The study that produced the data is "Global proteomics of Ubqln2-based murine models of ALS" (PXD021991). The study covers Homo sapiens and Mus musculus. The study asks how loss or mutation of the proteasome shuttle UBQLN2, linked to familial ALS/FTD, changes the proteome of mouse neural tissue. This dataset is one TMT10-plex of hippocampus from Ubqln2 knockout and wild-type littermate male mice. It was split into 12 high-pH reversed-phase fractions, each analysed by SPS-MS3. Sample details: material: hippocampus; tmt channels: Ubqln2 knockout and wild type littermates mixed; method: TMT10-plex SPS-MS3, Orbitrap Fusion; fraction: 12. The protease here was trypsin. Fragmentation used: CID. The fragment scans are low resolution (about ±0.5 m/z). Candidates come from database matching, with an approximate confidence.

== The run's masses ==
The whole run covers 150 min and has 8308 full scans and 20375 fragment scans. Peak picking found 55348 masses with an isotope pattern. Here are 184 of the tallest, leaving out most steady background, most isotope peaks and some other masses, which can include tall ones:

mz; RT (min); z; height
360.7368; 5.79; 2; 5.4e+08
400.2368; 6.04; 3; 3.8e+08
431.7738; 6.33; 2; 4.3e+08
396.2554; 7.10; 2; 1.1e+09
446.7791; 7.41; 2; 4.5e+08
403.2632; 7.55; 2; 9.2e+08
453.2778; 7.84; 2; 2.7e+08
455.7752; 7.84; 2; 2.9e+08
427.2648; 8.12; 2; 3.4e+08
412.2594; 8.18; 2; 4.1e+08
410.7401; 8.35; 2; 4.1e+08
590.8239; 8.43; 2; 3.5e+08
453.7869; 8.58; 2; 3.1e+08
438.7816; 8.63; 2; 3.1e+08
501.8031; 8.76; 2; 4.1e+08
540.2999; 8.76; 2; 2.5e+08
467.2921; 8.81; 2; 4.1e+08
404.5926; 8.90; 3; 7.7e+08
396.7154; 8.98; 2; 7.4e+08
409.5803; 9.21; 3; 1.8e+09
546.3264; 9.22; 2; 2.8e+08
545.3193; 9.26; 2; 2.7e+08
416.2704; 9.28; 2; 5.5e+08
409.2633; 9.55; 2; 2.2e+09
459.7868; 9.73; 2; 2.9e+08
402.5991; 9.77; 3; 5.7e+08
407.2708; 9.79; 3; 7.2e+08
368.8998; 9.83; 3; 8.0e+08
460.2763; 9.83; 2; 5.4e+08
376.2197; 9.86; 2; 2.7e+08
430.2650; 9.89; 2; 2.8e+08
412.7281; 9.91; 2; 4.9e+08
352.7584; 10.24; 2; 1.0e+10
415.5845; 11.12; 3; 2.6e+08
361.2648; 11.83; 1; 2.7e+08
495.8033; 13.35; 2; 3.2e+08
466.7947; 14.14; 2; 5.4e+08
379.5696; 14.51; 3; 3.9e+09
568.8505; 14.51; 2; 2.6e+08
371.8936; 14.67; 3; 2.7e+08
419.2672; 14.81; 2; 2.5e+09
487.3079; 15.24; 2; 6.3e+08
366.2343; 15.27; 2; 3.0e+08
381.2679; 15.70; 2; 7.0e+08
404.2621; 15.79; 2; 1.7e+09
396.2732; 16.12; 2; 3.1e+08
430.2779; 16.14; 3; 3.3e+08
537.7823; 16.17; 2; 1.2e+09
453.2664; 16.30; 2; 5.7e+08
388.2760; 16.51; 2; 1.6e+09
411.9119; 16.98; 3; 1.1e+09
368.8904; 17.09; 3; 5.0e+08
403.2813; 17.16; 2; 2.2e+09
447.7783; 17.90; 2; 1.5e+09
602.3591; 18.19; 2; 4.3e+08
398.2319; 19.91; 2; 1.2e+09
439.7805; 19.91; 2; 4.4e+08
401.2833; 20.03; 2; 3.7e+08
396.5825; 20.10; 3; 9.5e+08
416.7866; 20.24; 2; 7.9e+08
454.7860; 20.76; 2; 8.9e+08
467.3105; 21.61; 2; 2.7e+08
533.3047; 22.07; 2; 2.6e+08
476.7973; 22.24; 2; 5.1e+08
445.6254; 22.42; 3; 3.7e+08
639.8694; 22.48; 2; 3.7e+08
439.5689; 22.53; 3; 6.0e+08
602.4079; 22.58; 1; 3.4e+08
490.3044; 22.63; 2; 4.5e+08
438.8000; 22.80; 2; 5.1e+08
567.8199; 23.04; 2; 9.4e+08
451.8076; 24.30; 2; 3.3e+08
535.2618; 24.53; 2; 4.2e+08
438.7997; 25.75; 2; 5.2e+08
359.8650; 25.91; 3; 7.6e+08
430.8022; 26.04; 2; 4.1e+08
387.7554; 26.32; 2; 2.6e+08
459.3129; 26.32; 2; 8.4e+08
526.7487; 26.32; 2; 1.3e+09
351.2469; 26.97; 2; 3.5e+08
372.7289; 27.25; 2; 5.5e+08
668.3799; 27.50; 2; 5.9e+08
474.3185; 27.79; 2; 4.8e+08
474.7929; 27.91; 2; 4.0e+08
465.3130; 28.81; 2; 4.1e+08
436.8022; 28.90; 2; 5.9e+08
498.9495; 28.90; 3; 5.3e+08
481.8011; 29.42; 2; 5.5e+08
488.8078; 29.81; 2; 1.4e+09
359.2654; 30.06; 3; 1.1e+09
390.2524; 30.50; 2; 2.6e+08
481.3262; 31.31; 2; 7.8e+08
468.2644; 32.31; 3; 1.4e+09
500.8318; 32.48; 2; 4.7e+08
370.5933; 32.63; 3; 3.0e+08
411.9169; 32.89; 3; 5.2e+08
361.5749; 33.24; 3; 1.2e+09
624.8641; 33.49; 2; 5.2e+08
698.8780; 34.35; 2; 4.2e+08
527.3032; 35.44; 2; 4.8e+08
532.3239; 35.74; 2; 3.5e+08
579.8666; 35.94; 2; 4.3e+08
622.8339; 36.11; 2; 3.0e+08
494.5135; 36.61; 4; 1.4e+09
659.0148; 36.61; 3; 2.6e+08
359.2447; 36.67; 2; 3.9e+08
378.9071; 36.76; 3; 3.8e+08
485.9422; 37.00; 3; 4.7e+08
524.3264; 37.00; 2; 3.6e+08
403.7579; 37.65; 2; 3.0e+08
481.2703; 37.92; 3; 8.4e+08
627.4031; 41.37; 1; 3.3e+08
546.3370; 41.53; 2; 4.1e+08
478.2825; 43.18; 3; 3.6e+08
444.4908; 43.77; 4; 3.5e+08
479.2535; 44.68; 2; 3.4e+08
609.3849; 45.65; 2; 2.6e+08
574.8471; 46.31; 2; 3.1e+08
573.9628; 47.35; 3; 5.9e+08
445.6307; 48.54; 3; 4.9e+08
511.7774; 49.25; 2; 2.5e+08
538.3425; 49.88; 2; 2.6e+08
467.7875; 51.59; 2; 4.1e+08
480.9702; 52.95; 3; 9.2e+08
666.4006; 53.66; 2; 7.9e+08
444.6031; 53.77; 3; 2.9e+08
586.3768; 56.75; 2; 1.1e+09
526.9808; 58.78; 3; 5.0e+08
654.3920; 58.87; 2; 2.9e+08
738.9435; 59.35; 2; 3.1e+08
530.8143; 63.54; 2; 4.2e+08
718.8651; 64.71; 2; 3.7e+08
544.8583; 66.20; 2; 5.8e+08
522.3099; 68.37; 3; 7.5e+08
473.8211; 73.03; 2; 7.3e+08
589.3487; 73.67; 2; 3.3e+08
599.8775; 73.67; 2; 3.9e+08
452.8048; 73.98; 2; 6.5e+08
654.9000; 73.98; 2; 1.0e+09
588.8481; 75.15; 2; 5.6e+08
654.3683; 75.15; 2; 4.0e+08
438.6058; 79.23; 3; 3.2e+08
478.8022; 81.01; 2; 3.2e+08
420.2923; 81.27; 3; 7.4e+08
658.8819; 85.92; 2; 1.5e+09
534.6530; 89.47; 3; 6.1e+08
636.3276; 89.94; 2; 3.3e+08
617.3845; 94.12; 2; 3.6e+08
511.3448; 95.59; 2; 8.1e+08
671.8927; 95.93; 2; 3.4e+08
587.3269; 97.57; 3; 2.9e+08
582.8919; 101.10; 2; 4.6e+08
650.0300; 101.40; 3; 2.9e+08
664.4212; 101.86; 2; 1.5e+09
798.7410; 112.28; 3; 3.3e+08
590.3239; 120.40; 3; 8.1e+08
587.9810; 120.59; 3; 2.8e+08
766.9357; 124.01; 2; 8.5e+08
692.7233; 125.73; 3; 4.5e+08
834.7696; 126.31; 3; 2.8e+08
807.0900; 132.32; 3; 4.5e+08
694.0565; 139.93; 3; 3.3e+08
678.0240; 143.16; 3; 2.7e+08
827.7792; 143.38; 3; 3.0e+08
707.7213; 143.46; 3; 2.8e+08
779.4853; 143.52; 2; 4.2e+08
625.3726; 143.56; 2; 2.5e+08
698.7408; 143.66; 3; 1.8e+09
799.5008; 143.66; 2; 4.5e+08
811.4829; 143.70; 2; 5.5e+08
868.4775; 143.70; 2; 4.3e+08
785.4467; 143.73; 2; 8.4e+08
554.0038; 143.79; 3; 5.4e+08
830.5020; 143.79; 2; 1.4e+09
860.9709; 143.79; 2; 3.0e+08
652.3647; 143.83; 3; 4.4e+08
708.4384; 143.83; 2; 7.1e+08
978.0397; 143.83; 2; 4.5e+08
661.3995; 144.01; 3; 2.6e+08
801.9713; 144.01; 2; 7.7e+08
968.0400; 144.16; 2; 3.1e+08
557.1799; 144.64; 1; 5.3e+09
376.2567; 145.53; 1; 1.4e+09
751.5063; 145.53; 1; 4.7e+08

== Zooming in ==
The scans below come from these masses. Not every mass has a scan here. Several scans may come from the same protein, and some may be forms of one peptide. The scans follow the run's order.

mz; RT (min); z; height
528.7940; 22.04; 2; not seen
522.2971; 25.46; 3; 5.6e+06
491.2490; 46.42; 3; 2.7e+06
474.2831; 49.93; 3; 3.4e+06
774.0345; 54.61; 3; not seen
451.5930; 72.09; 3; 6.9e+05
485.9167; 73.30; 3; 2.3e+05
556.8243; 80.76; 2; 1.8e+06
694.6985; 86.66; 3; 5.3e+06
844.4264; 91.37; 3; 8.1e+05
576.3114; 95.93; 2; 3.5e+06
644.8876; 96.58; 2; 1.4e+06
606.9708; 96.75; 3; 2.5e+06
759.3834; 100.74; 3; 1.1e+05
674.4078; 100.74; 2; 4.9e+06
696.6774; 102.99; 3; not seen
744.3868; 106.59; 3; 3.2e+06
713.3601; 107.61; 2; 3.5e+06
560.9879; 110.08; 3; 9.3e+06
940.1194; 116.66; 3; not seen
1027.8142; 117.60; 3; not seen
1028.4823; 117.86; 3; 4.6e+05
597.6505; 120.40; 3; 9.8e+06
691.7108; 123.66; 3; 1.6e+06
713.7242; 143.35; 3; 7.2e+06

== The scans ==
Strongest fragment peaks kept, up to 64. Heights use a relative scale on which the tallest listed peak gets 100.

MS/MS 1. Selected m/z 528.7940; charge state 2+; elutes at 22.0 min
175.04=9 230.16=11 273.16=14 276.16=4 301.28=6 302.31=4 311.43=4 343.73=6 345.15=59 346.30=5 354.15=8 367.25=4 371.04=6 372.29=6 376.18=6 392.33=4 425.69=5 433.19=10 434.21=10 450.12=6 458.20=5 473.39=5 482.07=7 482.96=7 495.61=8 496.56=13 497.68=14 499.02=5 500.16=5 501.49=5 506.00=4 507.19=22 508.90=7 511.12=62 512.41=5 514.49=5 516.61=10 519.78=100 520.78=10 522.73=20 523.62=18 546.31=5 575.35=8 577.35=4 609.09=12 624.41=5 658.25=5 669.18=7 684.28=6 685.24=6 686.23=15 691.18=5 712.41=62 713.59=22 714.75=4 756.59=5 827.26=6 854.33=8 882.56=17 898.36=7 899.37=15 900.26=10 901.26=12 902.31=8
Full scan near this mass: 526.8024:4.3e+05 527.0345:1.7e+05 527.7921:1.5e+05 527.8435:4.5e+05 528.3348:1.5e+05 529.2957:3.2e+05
What each peak is: 175.04 y1 +R, 575.35 y5, 712.41 y6 +H, 345.15 b1 +[+229.1629]-D, 482.07 b2 +H, 686.23 b4 +GF, 882.56 b6 +PV, 354.15 y3-NH3, 511.12 a3, 519.78 prec-H2O²⁺, 713.59 y6 13C
Peptide: [+229.1629]-DHGFPVR
Reliability: tentative
Protein: Sulfite oxidase, mitochondrial (Suox, Q8R086), if the peptide is right

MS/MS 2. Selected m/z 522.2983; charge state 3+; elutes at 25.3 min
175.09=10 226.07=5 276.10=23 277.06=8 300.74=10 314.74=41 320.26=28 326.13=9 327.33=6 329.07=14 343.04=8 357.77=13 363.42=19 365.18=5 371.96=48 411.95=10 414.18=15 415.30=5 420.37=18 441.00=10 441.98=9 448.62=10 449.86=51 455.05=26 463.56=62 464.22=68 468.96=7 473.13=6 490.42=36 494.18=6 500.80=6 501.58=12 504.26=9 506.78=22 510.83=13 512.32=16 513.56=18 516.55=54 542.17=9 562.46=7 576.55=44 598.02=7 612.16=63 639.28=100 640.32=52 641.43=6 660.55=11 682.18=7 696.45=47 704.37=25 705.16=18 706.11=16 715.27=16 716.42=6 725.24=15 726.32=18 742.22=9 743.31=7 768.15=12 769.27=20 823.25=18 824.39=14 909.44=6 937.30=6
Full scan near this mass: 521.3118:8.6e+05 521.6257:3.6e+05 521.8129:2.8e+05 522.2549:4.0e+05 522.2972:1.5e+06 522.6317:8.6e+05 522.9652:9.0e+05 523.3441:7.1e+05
What each peak is: 175.09 y1 +R, 343.04 y3 +PA, 414.18 y4 +A, 542.17 y5 +Q, 639.28 y6 +P, 320.26 y6²⁺, 726.32 y7 +S, 823.25 y8 +P, 937.30 y9 +N, 314.74 b3²⁺ +[+229.1629]-RLE, 742.22 b4 +N, 371.96 b4²⁺, 420.37 b5²⁺ +P, 464.22 b6²⁺ +S, 512.32 b7²⁺ +P, 576.55 b8²⁺ +Q, 612.16 b9²⁺ +A, 660.55 b10²⁺ +P, 326.13 y3-NH3, 909.44 b6-NH3, 516.55 prec-H2O³⁺, 415.30 y4 13C, 640.32 y6 13C
Peptide: [+229.1629]-RLENPSPQAPAR
Reliability: firm
Protein: ProSAAS (Pcsk1n, Q9QXV0)

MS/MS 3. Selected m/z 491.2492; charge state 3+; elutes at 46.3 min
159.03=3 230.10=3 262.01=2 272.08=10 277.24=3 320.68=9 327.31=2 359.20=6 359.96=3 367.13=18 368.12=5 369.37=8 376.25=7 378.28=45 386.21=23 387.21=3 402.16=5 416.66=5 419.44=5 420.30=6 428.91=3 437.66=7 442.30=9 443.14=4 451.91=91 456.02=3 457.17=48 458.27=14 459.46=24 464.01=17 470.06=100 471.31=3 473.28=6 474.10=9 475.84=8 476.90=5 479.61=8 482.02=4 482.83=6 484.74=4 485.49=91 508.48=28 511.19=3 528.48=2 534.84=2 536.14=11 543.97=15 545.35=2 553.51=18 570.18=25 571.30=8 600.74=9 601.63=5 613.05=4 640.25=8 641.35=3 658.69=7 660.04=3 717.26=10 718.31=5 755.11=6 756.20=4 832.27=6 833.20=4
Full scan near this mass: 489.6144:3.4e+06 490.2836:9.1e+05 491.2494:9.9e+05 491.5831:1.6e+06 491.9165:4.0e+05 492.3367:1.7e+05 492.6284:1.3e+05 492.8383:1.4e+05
What each peak is: 272.08 y2 +PR, 386.21 y3 +N, 457.17 y4 +A, 570.18 y5 +L, 717.26 y6 +M[+15.9949], 359.20 y6²⁺, 832.27 y7 +D, 416.66 y7²⁺, 553.51 y9²⁺ +WS, 367.13 b1 +[+229.1629]-H, 640.25 b3 +WS, 320.68 b3²⁺, 378.28 b4²⁺ +D, 451.91 b5²⁺ +M[+15.9949], 508.48 b6²⁺ +L, 543.97 b7²⁺ +A, 600.74 b8²⁺ +N, 485.49 prec-H2O³⁺, 159.03 imm(W), 387.21 y3 13C, 458.27 y4 13C, 571.30 y5 13C, 641.35 b3 13C, 718.31 y6 13C, 833.20 y7 13C
Peptide: [+229.1629]-HWSDM[+15.9949]LANPR
Reliability: firm
Protein: Synaptotagmin-1 (Syt1, P46096) (or a close relative)

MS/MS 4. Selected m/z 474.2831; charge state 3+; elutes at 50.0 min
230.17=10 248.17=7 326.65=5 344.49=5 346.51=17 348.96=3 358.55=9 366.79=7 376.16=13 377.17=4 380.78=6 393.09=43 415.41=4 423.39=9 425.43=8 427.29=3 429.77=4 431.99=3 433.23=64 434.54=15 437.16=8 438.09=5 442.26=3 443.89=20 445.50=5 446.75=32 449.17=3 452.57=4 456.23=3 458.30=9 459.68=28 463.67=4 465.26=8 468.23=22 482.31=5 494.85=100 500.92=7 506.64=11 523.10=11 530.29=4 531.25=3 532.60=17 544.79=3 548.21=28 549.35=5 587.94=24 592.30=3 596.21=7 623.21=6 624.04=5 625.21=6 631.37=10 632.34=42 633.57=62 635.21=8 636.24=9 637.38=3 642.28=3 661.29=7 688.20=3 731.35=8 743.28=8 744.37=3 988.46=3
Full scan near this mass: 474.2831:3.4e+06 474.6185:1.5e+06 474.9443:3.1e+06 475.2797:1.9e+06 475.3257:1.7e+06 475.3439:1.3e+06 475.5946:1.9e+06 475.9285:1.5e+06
What each peak is: 376.16 y1 +K[+229.1629], 433.23 y2 +G, 548.21 y3 +D, 661.29 y4 +L, 380.78 b4²⁺, 437.16 b5²⁺ +L, 988.46 b6 +D, 494.85 b6²⁺, 523.10 b7²⁺ +G, 530.29 y3-H2O, 482.31 b2-NH3, 642.28 b3-NH3, 631.37 a3, 468.23 prec-H2O³⁺, 377.17 y1 13C, 549.35 y3 13C
Peptide: [+229.1629]-RLC[+57.0215]TLDGK[+229.1629]
Reliability: firm
Protein: Serine/threonine-protein kinase DCLK2 (Dclk2, Q6PGN3)

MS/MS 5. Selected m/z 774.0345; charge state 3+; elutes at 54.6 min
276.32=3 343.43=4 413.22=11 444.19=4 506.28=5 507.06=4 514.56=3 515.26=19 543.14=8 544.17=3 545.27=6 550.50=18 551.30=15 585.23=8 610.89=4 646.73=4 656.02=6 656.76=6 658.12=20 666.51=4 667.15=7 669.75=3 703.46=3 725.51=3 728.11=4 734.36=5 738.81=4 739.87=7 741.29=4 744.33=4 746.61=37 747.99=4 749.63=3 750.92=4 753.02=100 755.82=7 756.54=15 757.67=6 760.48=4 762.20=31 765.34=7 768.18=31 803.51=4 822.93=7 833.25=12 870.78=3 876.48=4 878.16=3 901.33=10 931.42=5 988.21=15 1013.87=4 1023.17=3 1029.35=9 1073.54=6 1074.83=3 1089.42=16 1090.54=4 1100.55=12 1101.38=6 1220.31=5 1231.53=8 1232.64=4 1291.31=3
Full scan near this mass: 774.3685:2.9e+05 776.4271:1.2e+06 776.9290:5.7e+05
What each peak is: 413.22 y3 +HTR, 585.23 y5 +GD, 931.42 y8 +QM[+15.9949]A, 988.21 y9 +G, 1089.42 y10 +T, 545.27 y10²⁺, 1220.31 y11 +M, 610.89 y11²⁺, 444.19 b2 +[+229.1629]-LT, 543.14 b3 +V, 901.33 b6 +DDQ, 1029.35 b7 +Q, 1100.55 b8 +A, 1231.53 b9 +M, 833.25 b13²⁺, 1073.54 b18²⁺, 515.26 a3 or b7²⁺, 658.12 b4 or b10-H2O²⁺, 768.18 prec-H2O³⁺, 544.17 b3 13C, 1090.54 y10 13C, 1101.38 b8 13C, 1232.64 b9 13C
Peptide: [+229.1629]-LTVDDQQAMTGQM[+15.9949]AGDHTR
Reliability: firm
Protein: Neurexin-1 (Nrxn1, Q9CS84)

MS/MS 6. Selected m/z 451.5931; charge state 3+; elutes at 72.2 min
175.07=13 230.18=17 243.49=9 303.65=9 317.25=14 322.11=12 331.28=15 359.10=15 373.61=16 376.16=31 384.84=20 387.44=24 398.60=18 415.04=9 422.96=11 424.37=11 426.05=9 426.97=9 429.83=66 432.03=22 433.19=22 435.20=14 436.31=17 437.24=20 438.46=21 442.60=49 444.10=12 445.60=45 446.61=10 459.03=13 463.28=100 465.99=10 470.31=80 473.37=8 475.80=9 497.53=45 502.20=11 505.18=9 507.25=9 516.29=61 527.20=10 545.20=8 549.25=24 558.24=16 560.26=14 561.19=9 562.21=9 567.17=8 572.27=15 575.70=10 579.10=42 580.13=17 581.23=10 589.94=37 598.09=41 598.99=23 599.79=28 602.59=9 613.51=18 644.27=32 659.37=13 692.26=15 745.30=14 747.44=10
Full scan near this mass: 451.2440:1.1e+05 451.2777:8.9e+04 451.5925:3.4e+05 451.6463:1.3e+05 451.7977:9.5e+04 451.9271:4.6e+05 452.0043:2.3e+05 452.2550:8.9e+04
What each peak is: 175.07 y1 +R, 322.11 y2 +F, 579.10 y4 +EQ, 692.26 y5 +L, 331.28 b4²⁺, 516.29 b7²⁺ +LEQ, 589.94 b8²⁺ +F, 445.60 prec-H2O³⁺, 580.13 y4 13C
Peptide: [+229.1629]-RGAFLEQFR
Reliability: good
Protein: Tubulin gamma-2 chain (Tubg2, Q8VCK3)

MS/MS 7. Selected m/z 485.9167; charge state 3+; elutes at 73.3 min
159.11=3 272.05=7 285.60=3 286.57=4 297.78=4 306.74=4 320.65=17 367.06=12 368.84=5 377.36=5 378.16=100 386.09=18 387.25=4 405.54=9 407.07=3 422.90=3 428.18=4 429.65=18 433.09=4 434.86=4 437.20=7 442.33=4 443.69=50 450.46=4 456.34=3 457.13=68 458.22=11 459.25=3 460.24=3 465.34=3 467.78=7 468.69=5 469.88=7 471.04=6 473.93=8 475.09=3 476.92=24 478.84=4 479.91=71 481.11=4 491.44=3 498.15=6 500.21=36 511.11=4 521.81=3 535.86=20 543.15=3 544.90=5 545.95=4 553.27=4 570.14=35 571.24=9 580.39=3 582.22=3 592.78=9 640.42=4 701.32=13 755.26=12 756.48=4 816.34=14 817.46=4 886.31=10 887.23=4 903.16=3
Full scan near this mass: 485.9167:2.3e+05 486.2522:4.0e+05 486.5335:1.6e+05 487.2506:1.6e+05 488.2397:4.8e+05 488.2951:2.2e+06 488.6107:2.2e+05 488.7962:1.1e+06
Relative to scan 3, this peptide measures about 16.00 Da lighter. The peaks in common include that scan's b1, b3²⁺, b4²⁺, y2, y3, y4 and y5. Moved by the same mass, divided by the ion's charge: scan 3's b5²⁺ to 443.69, b6²⁺ to 500.21, b7²⁺ to 535.86, b8²⁺ to 592.78, y6 to 701.32.
What each peak is: 272.05 y2 +PR, 386.09 y3 +N, 457.13 y4 +A, 570.14 y5 +L, 285.60 y5²⁺, 701.32 y6 +M, 816.34 y7 +D, 367.06 b1 +[+229.1629]-H, 553.27 b2 +W, 320.65 b3²⁺ +S, 755.26 b4 +D, 378.16 b4²⁺, 886.31 b5 +M, 443.69 b5²⁺, 500.21 b6²⁺ +L, 535.86 b7²⁺ +A, 592.78 b8²⁺ +N, 479.91 prec-H2O³⁺, 159.11 imm(W), 387.25 y3 13C, 458.22 y4 13C, 571.24 y5 13C, 817.46 y7 13C, 887.23 b5 13C
Peptide: [+229.1629]-HWSDMLANPR
Reliability: firm
Protein: Synaptotagmin-1 (Syt1, P46096) (or a close relative)

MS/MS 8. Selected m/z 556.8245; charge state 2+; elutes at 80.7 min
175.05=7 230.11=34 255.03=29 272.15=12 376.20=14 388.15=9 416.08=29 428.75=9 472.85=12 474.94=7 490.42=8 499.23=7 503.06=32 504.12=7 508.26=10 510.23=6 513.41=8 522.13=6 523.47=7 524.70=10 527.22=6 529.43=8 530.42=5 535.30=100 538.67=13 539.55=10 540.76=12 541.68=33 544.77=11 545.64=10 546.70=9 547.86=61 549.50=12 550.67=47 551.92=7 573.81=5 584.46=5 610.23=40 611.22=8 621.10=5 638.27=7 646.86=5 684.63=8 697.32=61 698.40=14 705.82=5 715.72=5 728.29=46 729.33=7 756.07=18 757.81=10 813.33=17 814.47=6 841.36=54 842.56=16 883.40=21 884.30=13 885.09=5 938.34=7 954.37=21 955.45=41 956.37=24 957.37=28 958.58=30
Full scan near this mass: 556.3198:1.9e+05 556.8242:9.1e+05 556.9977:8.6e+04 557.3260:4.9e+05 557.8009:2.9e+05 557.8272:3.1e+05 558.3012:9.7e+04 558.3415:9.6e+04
What each peak is: 175.05 y1 +R, 272.15 y2 +P, 610.23 y5 +PQI, 697.32 y6 +S, 416.08 b1 +[+229.1629]-W, 503.06 b2 +S, 728.29 b4 +PQ, 841.36 b5 +I, 938.34 b6 +P, 255.03 y2-NH3, 388.15 a1, 813.33 a5, 547.86 prec-H2O²⁺, 504.12 b2 13C, 611.22 y5 13C, 698.40 y6 13C, 729.33 b4 13C
Peptide: [+229.1629]-WSPQIPR
Reliability: firm
Protein: Kinase suppressor of Ras 2 (Ksr2, Q3UVC0)

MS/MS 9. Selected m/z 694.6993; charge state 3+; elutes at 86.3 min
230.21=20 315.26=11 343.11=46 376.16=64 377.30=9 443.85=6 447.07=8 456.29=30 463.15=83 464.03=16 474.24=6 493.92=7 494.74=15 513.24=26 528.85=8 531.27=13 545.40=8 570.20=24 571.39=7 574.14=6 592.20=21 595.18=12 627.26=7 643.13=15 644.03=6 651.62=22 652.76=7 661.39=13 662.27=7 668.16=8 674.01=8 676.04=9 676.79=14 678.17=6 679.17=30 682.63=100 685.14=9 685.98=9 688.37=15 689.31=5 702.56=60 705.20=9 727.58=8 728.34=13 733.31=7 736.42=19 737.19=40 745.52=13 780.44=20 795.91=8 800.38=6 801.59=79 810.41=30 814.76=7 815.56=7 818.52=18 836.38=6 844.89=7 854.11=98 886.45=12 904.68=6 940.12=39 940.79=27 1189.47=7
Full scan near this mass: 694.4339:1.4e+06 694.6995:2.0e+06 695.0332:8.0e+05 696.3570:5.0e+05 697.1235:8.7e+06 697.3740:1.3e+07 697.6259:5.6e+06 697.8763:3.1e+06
What each peak is: 376.16 y1 +K[+229.1629], 463.15 y2 +S, 592.20 y3 +E, 679.17 y4 +S, 780.44 y5 +T, 818.52 y14²⁺, 447.07 b2 +[+229.1629]-GC[+57.0215], 643.13 b4 +PV, 886.45 b7 +TAA, 494.74 b8²⁺ +T, 1189.47 b10 +SD, 595.18 b10²⁺, 651.62 b11²⁺ +L, 702.56 b12²⁺ +T, 810.41 b14²⁺ +SE, 854.11 b15²⁺ +S, 574.14 y3-H2O, 528.85 b9-H2O²⁺, 801.59 b14-H2O²⁺, 844.89 b15-H2O²⁺, 377.30 y1 13C, 464.03 y2 13C, 644.03 b4 13C
Peptide: [+229.1629]-GC[+57.0215]PVTAATSDLTSESK[+229.1629]
Reliability: firm
Protein: Holocytochrome c-type synthase (Hccs, P53702)

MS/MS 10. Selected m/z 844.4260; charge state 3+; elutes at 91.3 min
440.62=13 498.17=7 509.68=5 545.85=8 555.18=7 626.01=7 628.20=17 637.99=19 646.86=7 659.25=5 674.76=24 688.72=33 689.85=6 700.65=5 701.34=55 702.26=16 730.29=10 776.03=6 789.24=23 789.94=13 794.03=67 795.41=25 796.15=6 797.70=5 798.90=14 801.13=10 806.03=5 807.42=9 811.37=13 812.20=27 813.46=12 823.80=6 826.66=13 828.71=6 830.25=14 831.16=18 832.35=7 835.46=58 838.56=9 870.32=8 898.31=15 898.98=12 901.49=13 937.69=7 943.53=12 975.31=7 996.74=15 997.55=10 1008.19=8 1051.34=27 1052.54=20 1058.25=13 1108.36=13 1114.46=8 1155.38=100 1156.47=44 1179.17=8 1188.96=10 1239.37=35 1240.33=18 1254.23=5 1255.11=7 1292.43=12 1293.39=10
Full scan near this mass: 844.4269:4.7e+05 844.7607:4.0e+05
What each peak is: 659.25 y7, 730.29 y8 +A, 801.13 y9 +A, 943.53 y11 +AA, 1058.25 y12 +D, 1155.38 y13 +P, 1292.43 y14 +H, 646.86 y14²⁺, 498.17 b4, 555.18 b5 +G, 626.01 b6 +A, 898.31 b10, 1108.36 b12 +PL, 1239.37 b13 +M, 688.72 b14²⁺ +H, 830.25 b17²⁺ +PDA, 901.49 b19²⁺ +AA, 1179.17 b26²⁺, 870.32 a10, 1008.19 b22²⁺ or y23-H2O²⁺, 838.56 prec-H2O³⁺, 1156.47 y13 13C, 1240.33 b13 13C, 1293.39 y14 13C
Peptide: [+229.1629]-GPGGGAGGTGPLMHPDAAAAAAAAAER
Reliability: firm
Protein: POU domain, class 3, transcription factor 1 (Pou3f1, P21952)

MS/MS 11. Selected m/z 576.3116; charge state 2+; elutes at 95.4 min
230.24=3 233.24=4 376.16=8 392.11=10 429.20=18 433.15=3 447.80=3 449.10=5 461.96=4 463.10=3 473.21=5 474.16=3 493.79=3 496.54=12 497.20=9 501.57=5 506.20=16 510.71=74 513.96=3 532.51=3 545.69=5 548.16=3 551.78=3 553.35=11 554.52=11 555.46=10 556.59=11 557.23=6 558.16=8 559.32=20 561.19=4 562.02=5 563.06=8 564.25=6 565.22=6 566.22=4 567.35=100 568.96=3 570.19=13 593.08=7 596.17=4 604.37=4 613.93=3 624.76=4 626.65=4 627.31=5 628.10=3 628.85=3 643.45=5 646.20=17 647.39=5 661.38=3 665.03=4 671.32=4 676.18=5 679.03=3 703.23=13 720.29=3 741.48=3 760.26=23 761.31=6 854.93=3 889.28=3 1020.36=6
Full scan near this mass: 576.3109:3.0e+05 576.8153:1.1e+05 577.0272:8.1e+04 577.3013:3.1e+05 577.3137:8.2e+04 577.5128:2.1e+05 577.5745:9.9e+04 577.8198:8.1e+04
What each peak is: 392.11 y3 +PYL, 449.10 y4 +G, 506.20 y5 +G, 593.08 y6 +S, 559.32 b3 +[+229.1629]-ESL, 646.20 b4 +S, 703.23 b5 +G, 760.26 b6 +G, 1020.36 b8 +PY, 567.35 prec-H2O²⁺, 647.39 b4 13C, 761.31 b6 13C
Peptide: [+229.1629]-ESLSGGPYL
Reliability: good
Protein: N-alpha-acetyltransferase 38, NatC auxiliary subunit (Naa38, Q9D2U5)

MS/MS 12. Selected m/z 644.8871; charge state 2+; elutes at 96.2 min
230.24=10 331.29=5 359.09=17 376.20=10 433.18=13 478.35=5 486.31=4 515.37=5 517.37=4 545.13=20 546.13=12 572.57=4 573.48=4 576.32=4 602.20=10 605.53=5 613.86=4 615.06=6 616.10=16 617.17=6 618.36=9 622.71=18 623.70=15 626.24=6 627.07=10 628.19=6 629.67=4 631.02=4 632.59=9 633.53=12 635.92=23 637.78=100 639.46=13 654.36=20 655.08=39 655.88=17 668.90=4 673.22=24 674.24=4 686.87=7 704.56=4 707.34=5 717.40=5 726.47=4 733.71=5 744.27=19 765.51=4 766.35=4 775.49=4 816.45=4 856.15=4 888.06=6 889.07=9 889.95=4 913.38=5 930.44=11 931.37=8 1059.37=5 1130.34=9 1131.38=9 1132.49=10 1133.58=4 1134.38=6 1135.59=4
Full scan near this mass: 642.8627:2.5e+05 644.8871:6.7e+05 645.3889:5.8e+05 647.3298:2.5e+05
What each peak is: 376.20 y1 +K[+229.1629], 433.18 y2 +G, 744.27 y5 +TPL, 930.44 y6 +W, 359.09 b1 +[+229.1629]-E, 545.13 b2 +W, 913.38 b6, 626.24 y4-NH3, 618.36 a3, 635.92 prec-H2O²⁺, 931.37 y6 13C
Peptide: [+229.1629]-EWTPLGK[+229.1629]
Reliability: tentative
Protein: AP-3 complex subunit beta-1 (Ap3b1, Q9Z1T1), if the peptide is right

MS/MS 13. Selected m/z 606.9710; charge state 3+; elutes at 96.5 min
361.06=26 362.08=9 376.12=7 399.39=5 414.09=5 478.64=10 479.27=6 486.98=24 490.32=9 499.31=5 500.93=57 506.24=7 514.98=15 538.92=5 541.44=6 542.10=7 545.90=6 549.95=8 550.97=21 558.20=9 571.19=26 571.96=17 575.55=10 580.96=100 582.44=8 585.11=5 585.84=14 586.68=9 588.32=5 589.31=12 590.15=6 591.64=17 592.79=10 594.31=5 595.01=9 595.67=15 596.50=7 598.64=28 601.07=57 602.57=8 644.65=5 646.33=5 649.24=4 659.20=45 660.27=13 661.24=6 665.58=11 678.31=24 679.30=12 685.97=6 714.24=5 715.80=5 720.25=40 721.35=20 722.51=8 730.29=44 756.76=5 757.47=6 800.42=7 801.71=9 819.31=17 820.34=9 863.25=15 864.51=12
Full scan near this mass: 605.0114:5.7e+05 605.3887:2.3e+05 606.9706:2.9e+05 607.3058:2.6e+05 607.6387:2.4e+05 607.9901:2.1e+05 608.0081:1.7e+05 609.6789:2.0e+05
What each peak is: 361.06 y2 +WR, 720.25 y5 +TEE, 819.31 y6 +V, 478.64 y7²⁺ +H, 580.96 y9²⁺ +FG, 659.20 b4, 863.25 b6 +FG, 500.93 b7²⁺ +H, 730.29 b11²⁺, 362.08 y2 13C, 660.27 b4 13C, 721.35 y5 13C, 820.34 y6 13C
Peptide: [+229.1629]-NTVDFGHVTEEWR
Reliability: firm
Protein: Synaptotagmin-1 (Syt1, P46096)

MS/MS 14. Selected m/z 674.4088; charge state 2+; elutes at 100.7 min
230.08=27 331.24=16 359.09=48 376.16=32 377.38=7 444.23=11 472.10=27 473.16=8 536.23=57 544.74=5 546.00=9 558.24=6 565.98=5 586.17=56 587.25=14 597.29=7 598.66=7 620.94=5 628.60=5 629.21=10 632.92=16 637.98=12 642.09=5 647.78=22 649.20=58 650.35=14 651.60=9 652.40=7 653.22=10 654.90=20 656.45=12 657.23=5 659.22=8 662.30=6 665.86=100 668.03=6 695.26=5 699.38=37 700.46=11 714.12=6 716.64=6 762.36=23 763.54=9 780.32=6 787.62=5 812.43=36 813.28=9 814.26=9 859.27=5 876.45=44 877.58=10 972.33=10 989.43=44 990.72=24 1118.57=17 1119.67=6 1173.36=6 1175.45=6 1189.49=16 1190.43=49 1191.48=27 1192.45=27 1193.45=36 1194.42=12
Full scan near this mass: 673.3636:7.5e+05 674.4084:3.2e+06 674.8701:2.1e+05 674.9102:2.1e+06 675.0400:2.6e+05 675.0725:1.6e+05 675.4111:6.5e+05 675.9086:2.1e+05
What each peak is: 376.16 y1 +K[+229.1629], 536.23 y2 +C[+57.0215], 649.20 y3 +I, 762.36 y4 +I, 876.45 y5 +N, 989.43 y6 +L, 359.09 b1 +[+229.1629]-E, 472.10 b2 +L, 586.17 b3 +N, 699.38 b4 +I, 812.43 b5 +I, 972.33 b6 +C[+57.0215], 331.24 a1, 444.23 a2, 558.24 a3, 473.16 b2 13C, 587.25 b3 13C, 650.35 y3 13C, 700.46 b4 13C, 763.54 y4 13C, 813.28 b5 13C, 877.58 y5 13C
Peptide: [+229.1629]-ELNIIC[+57.0215]K[+229.1629]
Reliability: firm
Protein: Sulfite oxidase, mitochondrial (Suox, Q8R086)

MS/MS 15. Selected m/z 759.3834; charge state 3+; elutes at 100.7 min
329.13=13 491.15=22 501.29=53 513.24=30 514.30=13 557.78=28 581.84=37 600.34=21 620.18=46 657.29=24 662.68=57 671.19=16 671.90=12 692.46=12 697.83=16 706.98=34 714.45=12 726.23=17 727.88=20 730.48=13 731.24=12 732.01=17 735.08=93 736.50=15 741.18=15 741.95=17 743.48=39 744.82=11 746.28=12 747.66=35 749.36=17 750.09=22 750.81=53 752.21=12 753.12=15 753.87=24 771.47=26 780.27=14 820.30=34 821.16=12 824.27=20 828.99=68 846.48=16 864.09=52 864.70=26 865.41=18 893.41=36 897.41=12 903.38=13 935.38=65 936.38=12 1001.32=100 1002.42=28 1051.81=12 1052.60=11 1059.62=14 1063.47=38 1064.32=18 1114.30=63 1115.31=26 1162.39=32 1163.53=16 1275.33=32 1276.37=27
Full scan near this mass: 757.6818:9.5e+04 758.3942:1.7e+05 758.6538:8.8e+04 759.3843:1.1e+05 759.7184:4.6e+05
What each peak is: 491.15 y4, 620.18 y5 +E, 735.08 y6 +D, 864.09 y7 +E, 1001.32 y8 +H, 501.29 y8²⁺, 1114.30 y9 +L, 557.78 y9²⁺, 671.19 y11²⁺ +QV, 329.13 b1 +[+229.1629]-V, 513.24 b3 +AL, 600.34 b4 +S, 657.29 b5 +G, 820.30 b6 +Y, 935.38 b7 +D, 1063.47 b8 +Q, 1162.39 b9 +V, 581.84 b9²⁺, 706.98 b11²⁺ +LH, 771.47 b12²⁺ +E, 828.99 b13²⁺ +D, 893.41 b14²⁺ +E, 1051.81 b17²⁺ +TTN, 697.83 b11-H2O²⁺, 514.30 b3 13C, 821.16 b6 13C, 936.38 b7 13C, 1002.42 y8 13C, 1064.32 b8 13C, 1115.31 y9 13C, 1163.53 b9 13C
Peptide: [+229.1629]-VALSGYDQVLHEDETTNR
Reliability: firm
Protein: Guanine nucleotide-binding protein G(o) subunit alpha (Gnao1, P18872)

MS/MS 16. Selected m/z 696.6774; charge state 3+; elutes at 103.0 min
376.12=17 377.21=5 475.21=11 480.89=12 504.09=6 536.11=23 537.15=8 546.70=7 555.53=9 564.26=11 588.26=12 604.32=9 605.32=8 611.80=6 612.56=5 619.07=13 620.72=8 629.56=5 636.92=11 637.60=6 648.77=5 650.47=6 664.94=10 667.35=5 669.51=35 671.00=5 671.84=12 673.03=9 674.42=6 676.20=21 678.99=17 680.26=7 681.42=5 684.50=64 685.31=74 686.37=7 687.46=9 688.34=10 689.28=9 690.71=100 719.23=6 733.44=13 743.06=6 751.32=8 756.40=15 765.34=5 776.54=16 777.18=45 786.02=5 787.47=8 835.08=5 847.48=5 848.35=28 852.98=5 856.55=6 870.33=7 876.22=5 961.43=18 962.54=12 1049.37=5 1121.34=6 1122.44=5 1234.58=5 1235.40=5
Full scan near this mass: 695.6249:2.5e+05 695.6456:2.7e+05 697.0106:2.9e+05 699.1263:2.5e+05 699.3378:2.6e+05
What each peak is: 376.12 y1 +K[+229.1629], 536.11 y2 +C[+57.0215], 751.32 y4 +NT, 564.26 y7²⁺ +C[+57.0215]DT, 620.72 y8²⁺ +L, 588.26 b3 +[+229.1629]-END, 848.35 b5 +LF, 961.43 b6 +L, 1121.34 b7 +C[+57.0215], 669.51 b9²⁺ +DT, 777.18 b11²⁺ +NT, 475.21 y6-H2O²⁺, 685.31 y9-H2O²⁺, 619.07 b8²⁺ or y3-H2O, 690.71 prec-H2O³⁺, 377.21 y1 13C, 537.15 y2 13C, 962.54 b6 13C
Peptide: [+229.1629]-ENDLFLC[+57.0215]DTNTC[+57.0215]K[+229.1629]
Reliability: firm
Protein: Tomoregulin-2 (Tmeff2, Q9QYM9)

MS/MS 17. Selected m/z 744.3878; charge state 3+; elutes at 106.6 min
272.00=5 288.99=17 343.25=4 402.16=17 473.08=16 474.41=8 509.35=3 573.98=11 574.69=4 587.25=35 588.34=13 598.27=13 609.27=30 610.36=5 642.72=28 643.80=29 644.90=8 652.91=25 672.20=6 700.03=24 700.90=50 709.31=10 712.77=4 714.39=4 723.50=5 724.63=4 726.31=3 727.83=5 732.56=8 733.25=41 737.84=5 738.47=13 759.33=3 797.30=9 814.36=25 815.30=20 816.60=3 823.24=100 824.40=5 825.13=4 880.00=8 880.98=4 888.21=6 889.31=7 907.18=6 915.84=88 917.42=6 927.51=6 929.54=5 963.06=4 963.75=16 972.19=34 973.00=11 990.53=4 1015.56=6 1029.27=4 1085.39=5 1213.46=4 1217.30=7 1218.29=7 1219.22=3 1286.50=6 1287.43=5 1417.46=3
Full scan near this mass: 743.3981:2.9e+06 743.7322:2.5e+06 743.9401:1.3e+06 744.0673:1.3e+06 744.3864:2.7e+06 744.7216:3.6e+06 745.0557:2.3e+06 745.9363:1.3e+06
What each peak is: 288.99 y2 +NR, 402.16 y3 +I, 473.08 y4 +A, 587.25 y5 +N, 814.36 y7 +NL, 927.51 y8 +L, 1085.39 y10 +AS, 343.25 b1 +[+229.1629]-L, 759.33 b6, 888.21 b7 +E, 573.98 b9²⁺ +EE, 1217.30 b10 +A, 609.27 b10²⁺, 652.91 b11²⁺ +S, 1417.46 b12 +L, 709.31 b12²⁺, 823.24 b14²⁺ +NL, 880.00 b15²⁺ +N, 915.84 b16²⁺ +A, 972.19 b17²⁺ +I, 272.00 y2-NH3, 797.30 y7-NH3, 1286.50 b11-H2O, 643.80 b11-H2O²⁺, 963.06 b17-H2O²⁺, 700.03 y6 or b12-H2O²⁺, 738.47 prec-H2O³⁺, 588.34 y5 13C, 1218.29 b10 13C, 1287.43 b11-H2O 13C
Peptide: [+229.1629]-LSGGQSEEEASLNLNAINR
Reliability: firm
Protein: Fructose-bisphosphate aldolase C (Aldoc, P05063)

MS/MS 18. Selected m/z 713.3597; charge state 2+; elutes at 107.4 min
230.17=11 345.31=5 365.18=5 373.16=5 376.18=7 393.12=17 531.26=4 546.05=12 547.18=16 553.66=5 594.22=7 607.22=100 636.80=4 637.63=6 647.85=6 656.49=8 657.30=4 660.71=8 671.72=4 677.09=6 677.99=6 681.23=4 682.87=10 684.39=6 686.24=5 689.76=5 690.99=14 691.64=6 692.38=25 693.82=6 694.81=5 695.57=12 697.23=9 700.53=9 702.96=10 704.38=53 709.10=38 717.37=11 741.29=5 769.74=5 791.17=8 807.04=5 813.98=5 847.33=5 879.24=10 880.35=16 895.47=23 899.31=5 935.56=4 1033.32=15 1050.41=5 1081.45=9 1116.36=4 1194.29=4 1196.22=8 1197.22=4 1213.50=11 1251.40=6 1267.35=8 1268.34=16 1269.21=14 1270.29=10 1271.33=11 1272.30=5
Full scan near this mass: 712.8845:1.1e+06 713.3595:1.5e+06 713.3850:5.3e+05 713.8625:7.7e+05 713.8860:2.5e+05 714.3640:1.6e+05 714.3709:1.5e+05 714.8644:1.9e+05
What each peak is: 345.31 y3 +IGR, 531.26 y4 +W, 717.37 y5 +W, 1033.32 y8 +SND, 393.12 b1 +[+229.1629]-Y, 594.22 b3 +SN, 709.10 b4 +D, 895.47 b5 +W, 1081.45 b6 +W, 1251.40 b8 +IG, 692.38 b4-NH3, 365.18 a1, 681.23 a4, 704.38 prec-H2O²⁺
Peptide: [+229.1629]-YSNDWWIGR
Reliability: firm
Protein: Voltage-dependent L-type calcium channel subunit beta-3 (Cacnb3, P54285)

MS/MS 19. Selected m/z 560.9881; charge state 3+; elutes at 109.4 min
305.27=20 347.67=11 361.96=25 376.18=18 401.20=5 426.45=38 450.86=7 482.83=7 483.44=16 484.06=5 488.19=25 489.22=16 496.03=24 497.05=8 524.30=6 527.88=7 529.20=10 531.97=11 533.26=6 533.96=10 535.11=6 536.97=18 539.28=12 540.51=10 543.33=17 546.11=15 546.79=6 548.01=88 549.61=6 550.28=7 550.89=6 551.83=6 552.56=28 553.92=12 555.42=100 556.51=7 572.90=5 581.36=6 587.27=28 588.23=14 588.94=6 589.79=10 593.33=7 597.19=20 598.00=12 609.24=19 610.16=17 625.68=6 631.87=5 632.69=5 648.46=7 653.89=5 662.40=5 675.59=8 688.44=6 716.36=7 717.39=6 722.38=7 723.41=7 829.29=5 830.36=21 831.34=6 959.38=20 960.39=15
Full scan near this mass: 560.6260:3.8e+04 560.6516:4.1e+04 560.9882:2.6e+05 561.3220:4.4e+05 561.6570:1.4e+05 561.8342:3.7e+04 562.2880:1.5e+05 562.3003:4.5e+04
What each peak is: 401.20 y3 +ILR, 488.19 y4 +S, 587.27 y5 +V, 716.36 y6 +E, 830.36 y7 +N, 959.38 y8 +E, 536.97 y9²⁺ +I, 593.33 y10²⁺ +L, 496.03 b2 +[+229.1629]-EH, 609.24 b3 +L, 305.27 b3²⁺, 722.38 b4 +I, 426.45 b5²⁺ +E, 483.44 b6²⁺ +N, 548.01 b7²⁺ +E, 597.19 b8²⁺ +V, 497.05 b2 13C, 831.34 y7 13C, 960.39 y8 13C
Peptide: [+229.1629]-EHLIENEVSILR
Reliability: firm
Protein: Serine/threonine-protein kinase DCLK2 (Dclk2, Q6PGN3)

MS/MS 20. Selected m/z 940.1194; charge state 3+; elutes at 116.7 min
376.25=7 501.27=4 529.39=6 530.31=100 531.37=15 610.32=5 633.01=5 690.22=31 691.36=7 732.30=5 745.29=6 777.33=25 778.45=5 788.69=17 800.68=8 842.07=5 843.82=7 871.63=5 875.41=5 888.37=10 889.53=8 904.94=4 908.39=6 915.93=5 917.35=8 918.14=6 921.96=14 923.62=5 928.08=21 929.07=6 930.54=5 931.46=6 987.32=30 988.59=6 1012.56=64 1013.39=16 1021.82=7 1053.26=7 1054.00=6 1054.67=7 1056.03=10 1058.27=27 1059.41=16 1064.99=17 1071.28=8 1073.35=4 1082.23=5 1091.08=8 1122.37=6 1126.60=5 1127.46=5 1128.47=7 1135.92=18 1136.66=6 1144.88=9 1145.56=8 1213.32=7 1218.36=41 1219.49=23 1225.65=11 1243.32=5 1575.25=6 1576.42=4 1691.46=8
What each peak is: 376.25 y1 +K[+229.1629], 530.31 y3 +PG, 690.22 y4 +C[+57.0215], 777.33 y5 +S, 1128.47 y8 +STY, 1243.32 y9 +D, 800.68 y12²⁺ +PFI, 888.37 b6, 987.32 b7 +V, 1058.27 b8 +A, 1218.36 b9 +C[+57.0215], 788.69 b12²⁺ +PFI, 1064.99 b17²⁺, 1144.88 b18²⁺ +C[+57.0215], 1012.56 b16-H2O²⁺, 1056.03 b17-H2O²⁺, 1135.92 b18-H2O²⁺, 531.37 y3 13C, 691.36 y4 13C, 778.45 y5 13C, 1059.41 b8 13C, 1219.49 b9 13C
Peptide: [+229.1629]-NSQEAEVAC[+57.0215]PFIDSTYSC[+57.0215]PGK[+229.1629]
Reliability: firm
Protein: RanBP-type and C3HC4-type zinc finger-containing protein 1 (Rbck1, Q9WUB0)

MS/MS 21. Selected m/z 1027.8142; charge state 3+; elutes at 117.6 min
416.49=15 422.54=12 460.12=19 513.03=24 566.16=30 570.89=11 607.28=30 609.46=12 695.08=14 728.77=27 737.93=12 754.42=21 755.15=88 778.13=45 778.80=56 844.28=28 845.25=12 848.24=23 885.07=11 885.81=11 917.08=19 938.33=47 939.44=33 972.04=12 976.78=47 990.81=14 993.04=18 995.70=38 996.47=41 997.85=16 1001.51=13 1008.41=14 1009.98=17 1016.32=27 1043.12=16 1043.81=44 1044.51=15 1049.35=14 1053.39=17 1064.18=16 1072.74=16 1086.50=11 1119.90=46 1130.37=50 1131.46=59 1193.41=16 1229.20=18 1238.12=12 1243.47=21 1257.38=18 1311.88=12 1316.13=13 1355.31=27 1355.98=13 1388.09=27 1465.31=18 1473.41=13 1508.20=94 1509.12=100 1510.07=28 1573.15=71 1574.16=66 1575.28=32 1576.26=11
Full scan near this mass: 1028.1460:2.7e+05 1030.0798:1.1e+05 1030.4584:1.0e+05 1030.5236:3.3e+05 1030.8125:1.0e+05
What each peak is: 607.28 y5, 754.42 y6 +F, 938.33 y8 +PS, 755.15 y14²⁺, 848.24 y16²⁺ +SV, 976.78 y18²⁺ +PC[+57.0215], 1119.90 y21²⁺ +AQS, 416.49 b2 +[+229.1629]-DA, 1043.81 b8, 972.04 b17²⁺, 1072.74 b19²⁺ +SN, 1238.12 b22²⁺ +PSF, 1311.88 b23²⁺ +F, 1355.31 b24²⁺ +S, 778.80 b13-H2O²⁺, 1229.20 b22-H2O²⁺, 939.44 y8 13C
Peptide: [+229.1629]-DAPEMAAQSPC[+57.0215]SVPSQGSNPSFFSTPR
Reliability: good
Protein: Rho GTPase-activating protein 33 (Arhgap33, Q80YF9)

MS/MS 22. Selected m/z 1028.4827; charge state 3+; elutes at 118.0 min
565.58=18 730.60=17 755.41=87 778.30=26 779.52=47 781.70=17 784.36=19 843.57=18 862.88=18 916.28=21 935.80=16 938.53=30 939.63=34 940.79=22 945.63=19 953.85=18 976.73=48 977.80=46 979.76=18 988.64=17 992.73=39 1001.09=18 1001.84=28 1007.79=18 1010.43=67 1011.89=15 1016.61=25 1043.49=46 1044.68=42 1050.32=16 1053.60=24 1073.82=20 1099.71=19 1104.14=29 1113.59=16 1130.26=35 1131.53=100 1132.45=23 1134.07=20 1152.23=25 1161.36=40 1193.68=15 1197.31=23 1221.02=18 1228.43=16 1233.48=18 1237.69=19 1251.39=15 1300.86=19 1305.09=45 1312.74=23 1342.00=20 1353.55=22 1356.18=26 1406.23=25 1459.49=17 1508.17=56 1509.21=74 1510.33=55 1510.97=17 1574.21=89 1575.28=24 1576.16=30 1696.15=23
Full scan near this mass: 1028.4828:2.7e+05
What each peak is: 938.53 y8, 1053.60 y9 +N[+0.9840], 1197.31 y11 +GS, 755.41 y14²⁺ +PSQ, 976.73 y18²⁺, 1221.02 y23²⁺, 1043.49 b8, 1406.23 b25²⁺, 1113.59 b9-NH3, 778.30 b13-H2O²⁺
Peptide: [+229.1629]-DAPEMAAQSPC[+57.0215]SVPSQGSN[+0.9840]PSFFSTPR selected as M+1
Reliability: speculative
Alternative assignments: [+229.1629]-DAPEMAAQSPC[+57.0215]SVPSQGSNPSFFSTPR selected as M+2 - speculative
A deamidated peptide is hard to tell from a heavier isotope of the unmodified one.
Protein: Rho GTPase-activating protein 33 (Arhgap33, Q80YF9), if the peptide is right

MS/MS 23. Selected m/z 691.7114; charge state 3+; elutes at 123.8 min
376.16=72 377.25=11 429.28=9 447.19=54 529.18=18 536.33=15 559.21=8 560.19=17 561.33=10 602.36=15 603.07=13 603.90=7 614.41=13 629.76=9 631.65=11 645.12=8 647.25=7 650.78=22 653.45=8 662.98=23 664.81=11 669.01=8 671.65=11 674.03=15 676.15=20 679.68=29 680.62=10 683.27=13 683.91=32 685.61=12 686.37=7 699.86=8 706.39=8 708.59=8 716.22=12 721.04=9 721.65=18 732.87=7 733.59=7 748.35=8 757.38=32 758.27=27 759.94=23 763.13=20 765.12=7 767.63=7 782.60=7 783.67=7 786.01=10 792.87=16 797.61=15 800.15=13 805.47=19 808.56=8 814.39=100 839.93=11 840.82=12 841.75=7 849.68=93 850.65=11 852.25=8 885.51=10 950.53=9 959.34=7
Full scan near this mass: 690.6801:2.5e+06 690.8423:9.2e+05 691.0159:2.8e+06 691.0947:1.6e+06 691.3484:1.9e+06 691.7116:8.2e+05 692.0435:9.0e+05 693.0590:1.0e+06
What each peak is: none made
Peptide: not identified

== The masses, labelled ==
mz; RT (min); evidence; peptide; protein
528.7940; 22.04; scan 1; [+229.1629]-DHGFPVR (only a guess); Suox, if the peptide is right
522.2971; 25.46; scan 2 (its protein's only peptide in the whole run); [+229.1629]-RLENPSPQAPAR; Pcsk1n (rests on one peptide)
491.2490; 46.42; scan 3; [+229.1629]-HWSDM[+15.9949]LANPR; Syt1 (or a close relative)
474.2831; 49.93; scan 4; [+229.1629]-RLC[+57.0215]TLDGK[+229.1629]; Dclk2
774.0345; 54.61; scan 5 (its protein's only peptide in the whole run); [+229.1629]-LTVDDQQAMTGQM[+15.9949]AGDHTR; Nrxn1 (rests on one peptide)
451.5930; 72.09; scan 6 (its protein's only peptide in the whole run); [+229.1629]-RGAFLEQFR; Tubg2 (rests on one peptide)
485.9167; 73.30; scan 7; [+229.1629]-HWSDMLANPR; Syt1 (or a close relative)
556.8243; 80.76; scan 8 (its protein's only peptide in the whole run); [+229.1629]-WSPQIPR; Ksr2 (rests on one peptide)
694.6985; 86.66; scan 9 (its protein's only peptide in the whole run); [+229.1629]-GC[+57.0215]PVTAATSDLTSESK[+229.1629]; Hccs (rests on one peptide)
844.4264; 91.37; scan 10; [+229.1629]-GPGGGAGGTGPLMHPDAAAAAAAAAER; Pou3f1
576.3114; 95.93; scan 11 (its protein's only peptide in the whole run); [+229.1629]-ESLSGGPYL; Naa38 (rests on one peptide)
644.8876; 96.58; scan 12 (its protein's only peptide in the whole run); [+229.1629]-EWTPLGK[+229.1629] (uncertain); Ap3b1, if the peptide is right (rests on one peptide)
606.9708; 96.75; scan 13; [+229.1629]-NTVDFGHVTEEWR; Syt1
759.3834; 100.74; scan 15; [+229.1629]-VALSGYDQVLHEDETTNR; Gnao1
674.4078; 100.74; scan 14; [+229.1629]-ELNIIC[+57.0215]K[+229.1629]; Suox
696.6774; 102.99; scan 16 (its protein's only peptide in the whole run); [+229.1629]-ENDLFLC[+57.0215]DTNTC[+57.0215]K[+229.1629]; Tmeff2 (rests on one peptide)
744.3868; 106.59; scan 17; [+229.1629]-LSGGQSEEEASLNLNAINR; Aldoc
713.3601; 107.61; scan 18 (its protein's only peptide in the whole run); [+229.1629]-YSNDWWIGR; Cacnb3 (rests on one peptide)
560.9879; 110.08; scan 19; [+229.1629]-EHLIENEVSILR; Dclk2
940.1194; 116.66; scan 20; [+229.1629]-NSQEAEVAC[+57.0215]PFIDSTYSC[+57.0215]PGK[+229.1629]; Rbck1
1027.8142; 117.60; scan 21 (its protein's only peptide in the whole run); [+229.1629]-DAPEMAAQSPC[+57.0215]SVPSQGSNPSFFSTPR; Arhgap33 (rests on one peptide)
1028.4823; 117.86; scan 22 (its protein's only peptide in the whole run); [+229.1629]-DAPEMAAQSPC[+57.0215]SVPSQGSN[+0.9840]PSFFSTPR selected as M+1 (only a guess); Arhgap33, if the peptide is right (rests on one peptide)
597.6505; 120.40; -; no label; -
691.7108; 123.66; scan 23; no label; -
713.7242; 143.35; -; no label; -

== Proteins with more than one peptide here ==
- Scans 3, 7 and 13: 2 peptides of Synaptotagmin-1 (Syt1, P46096). These scans cover residues 248-260 and 389-398 of its 421 residues. 1 of the peptides could also come from a close relative.
- Scans 4 and 19: 2 peptides of Serine/threonine-protein kinase DCLK2 (Dclk2, Q6PGN3). These scans cover residues 243-250 and 433-444 of its 756 residues.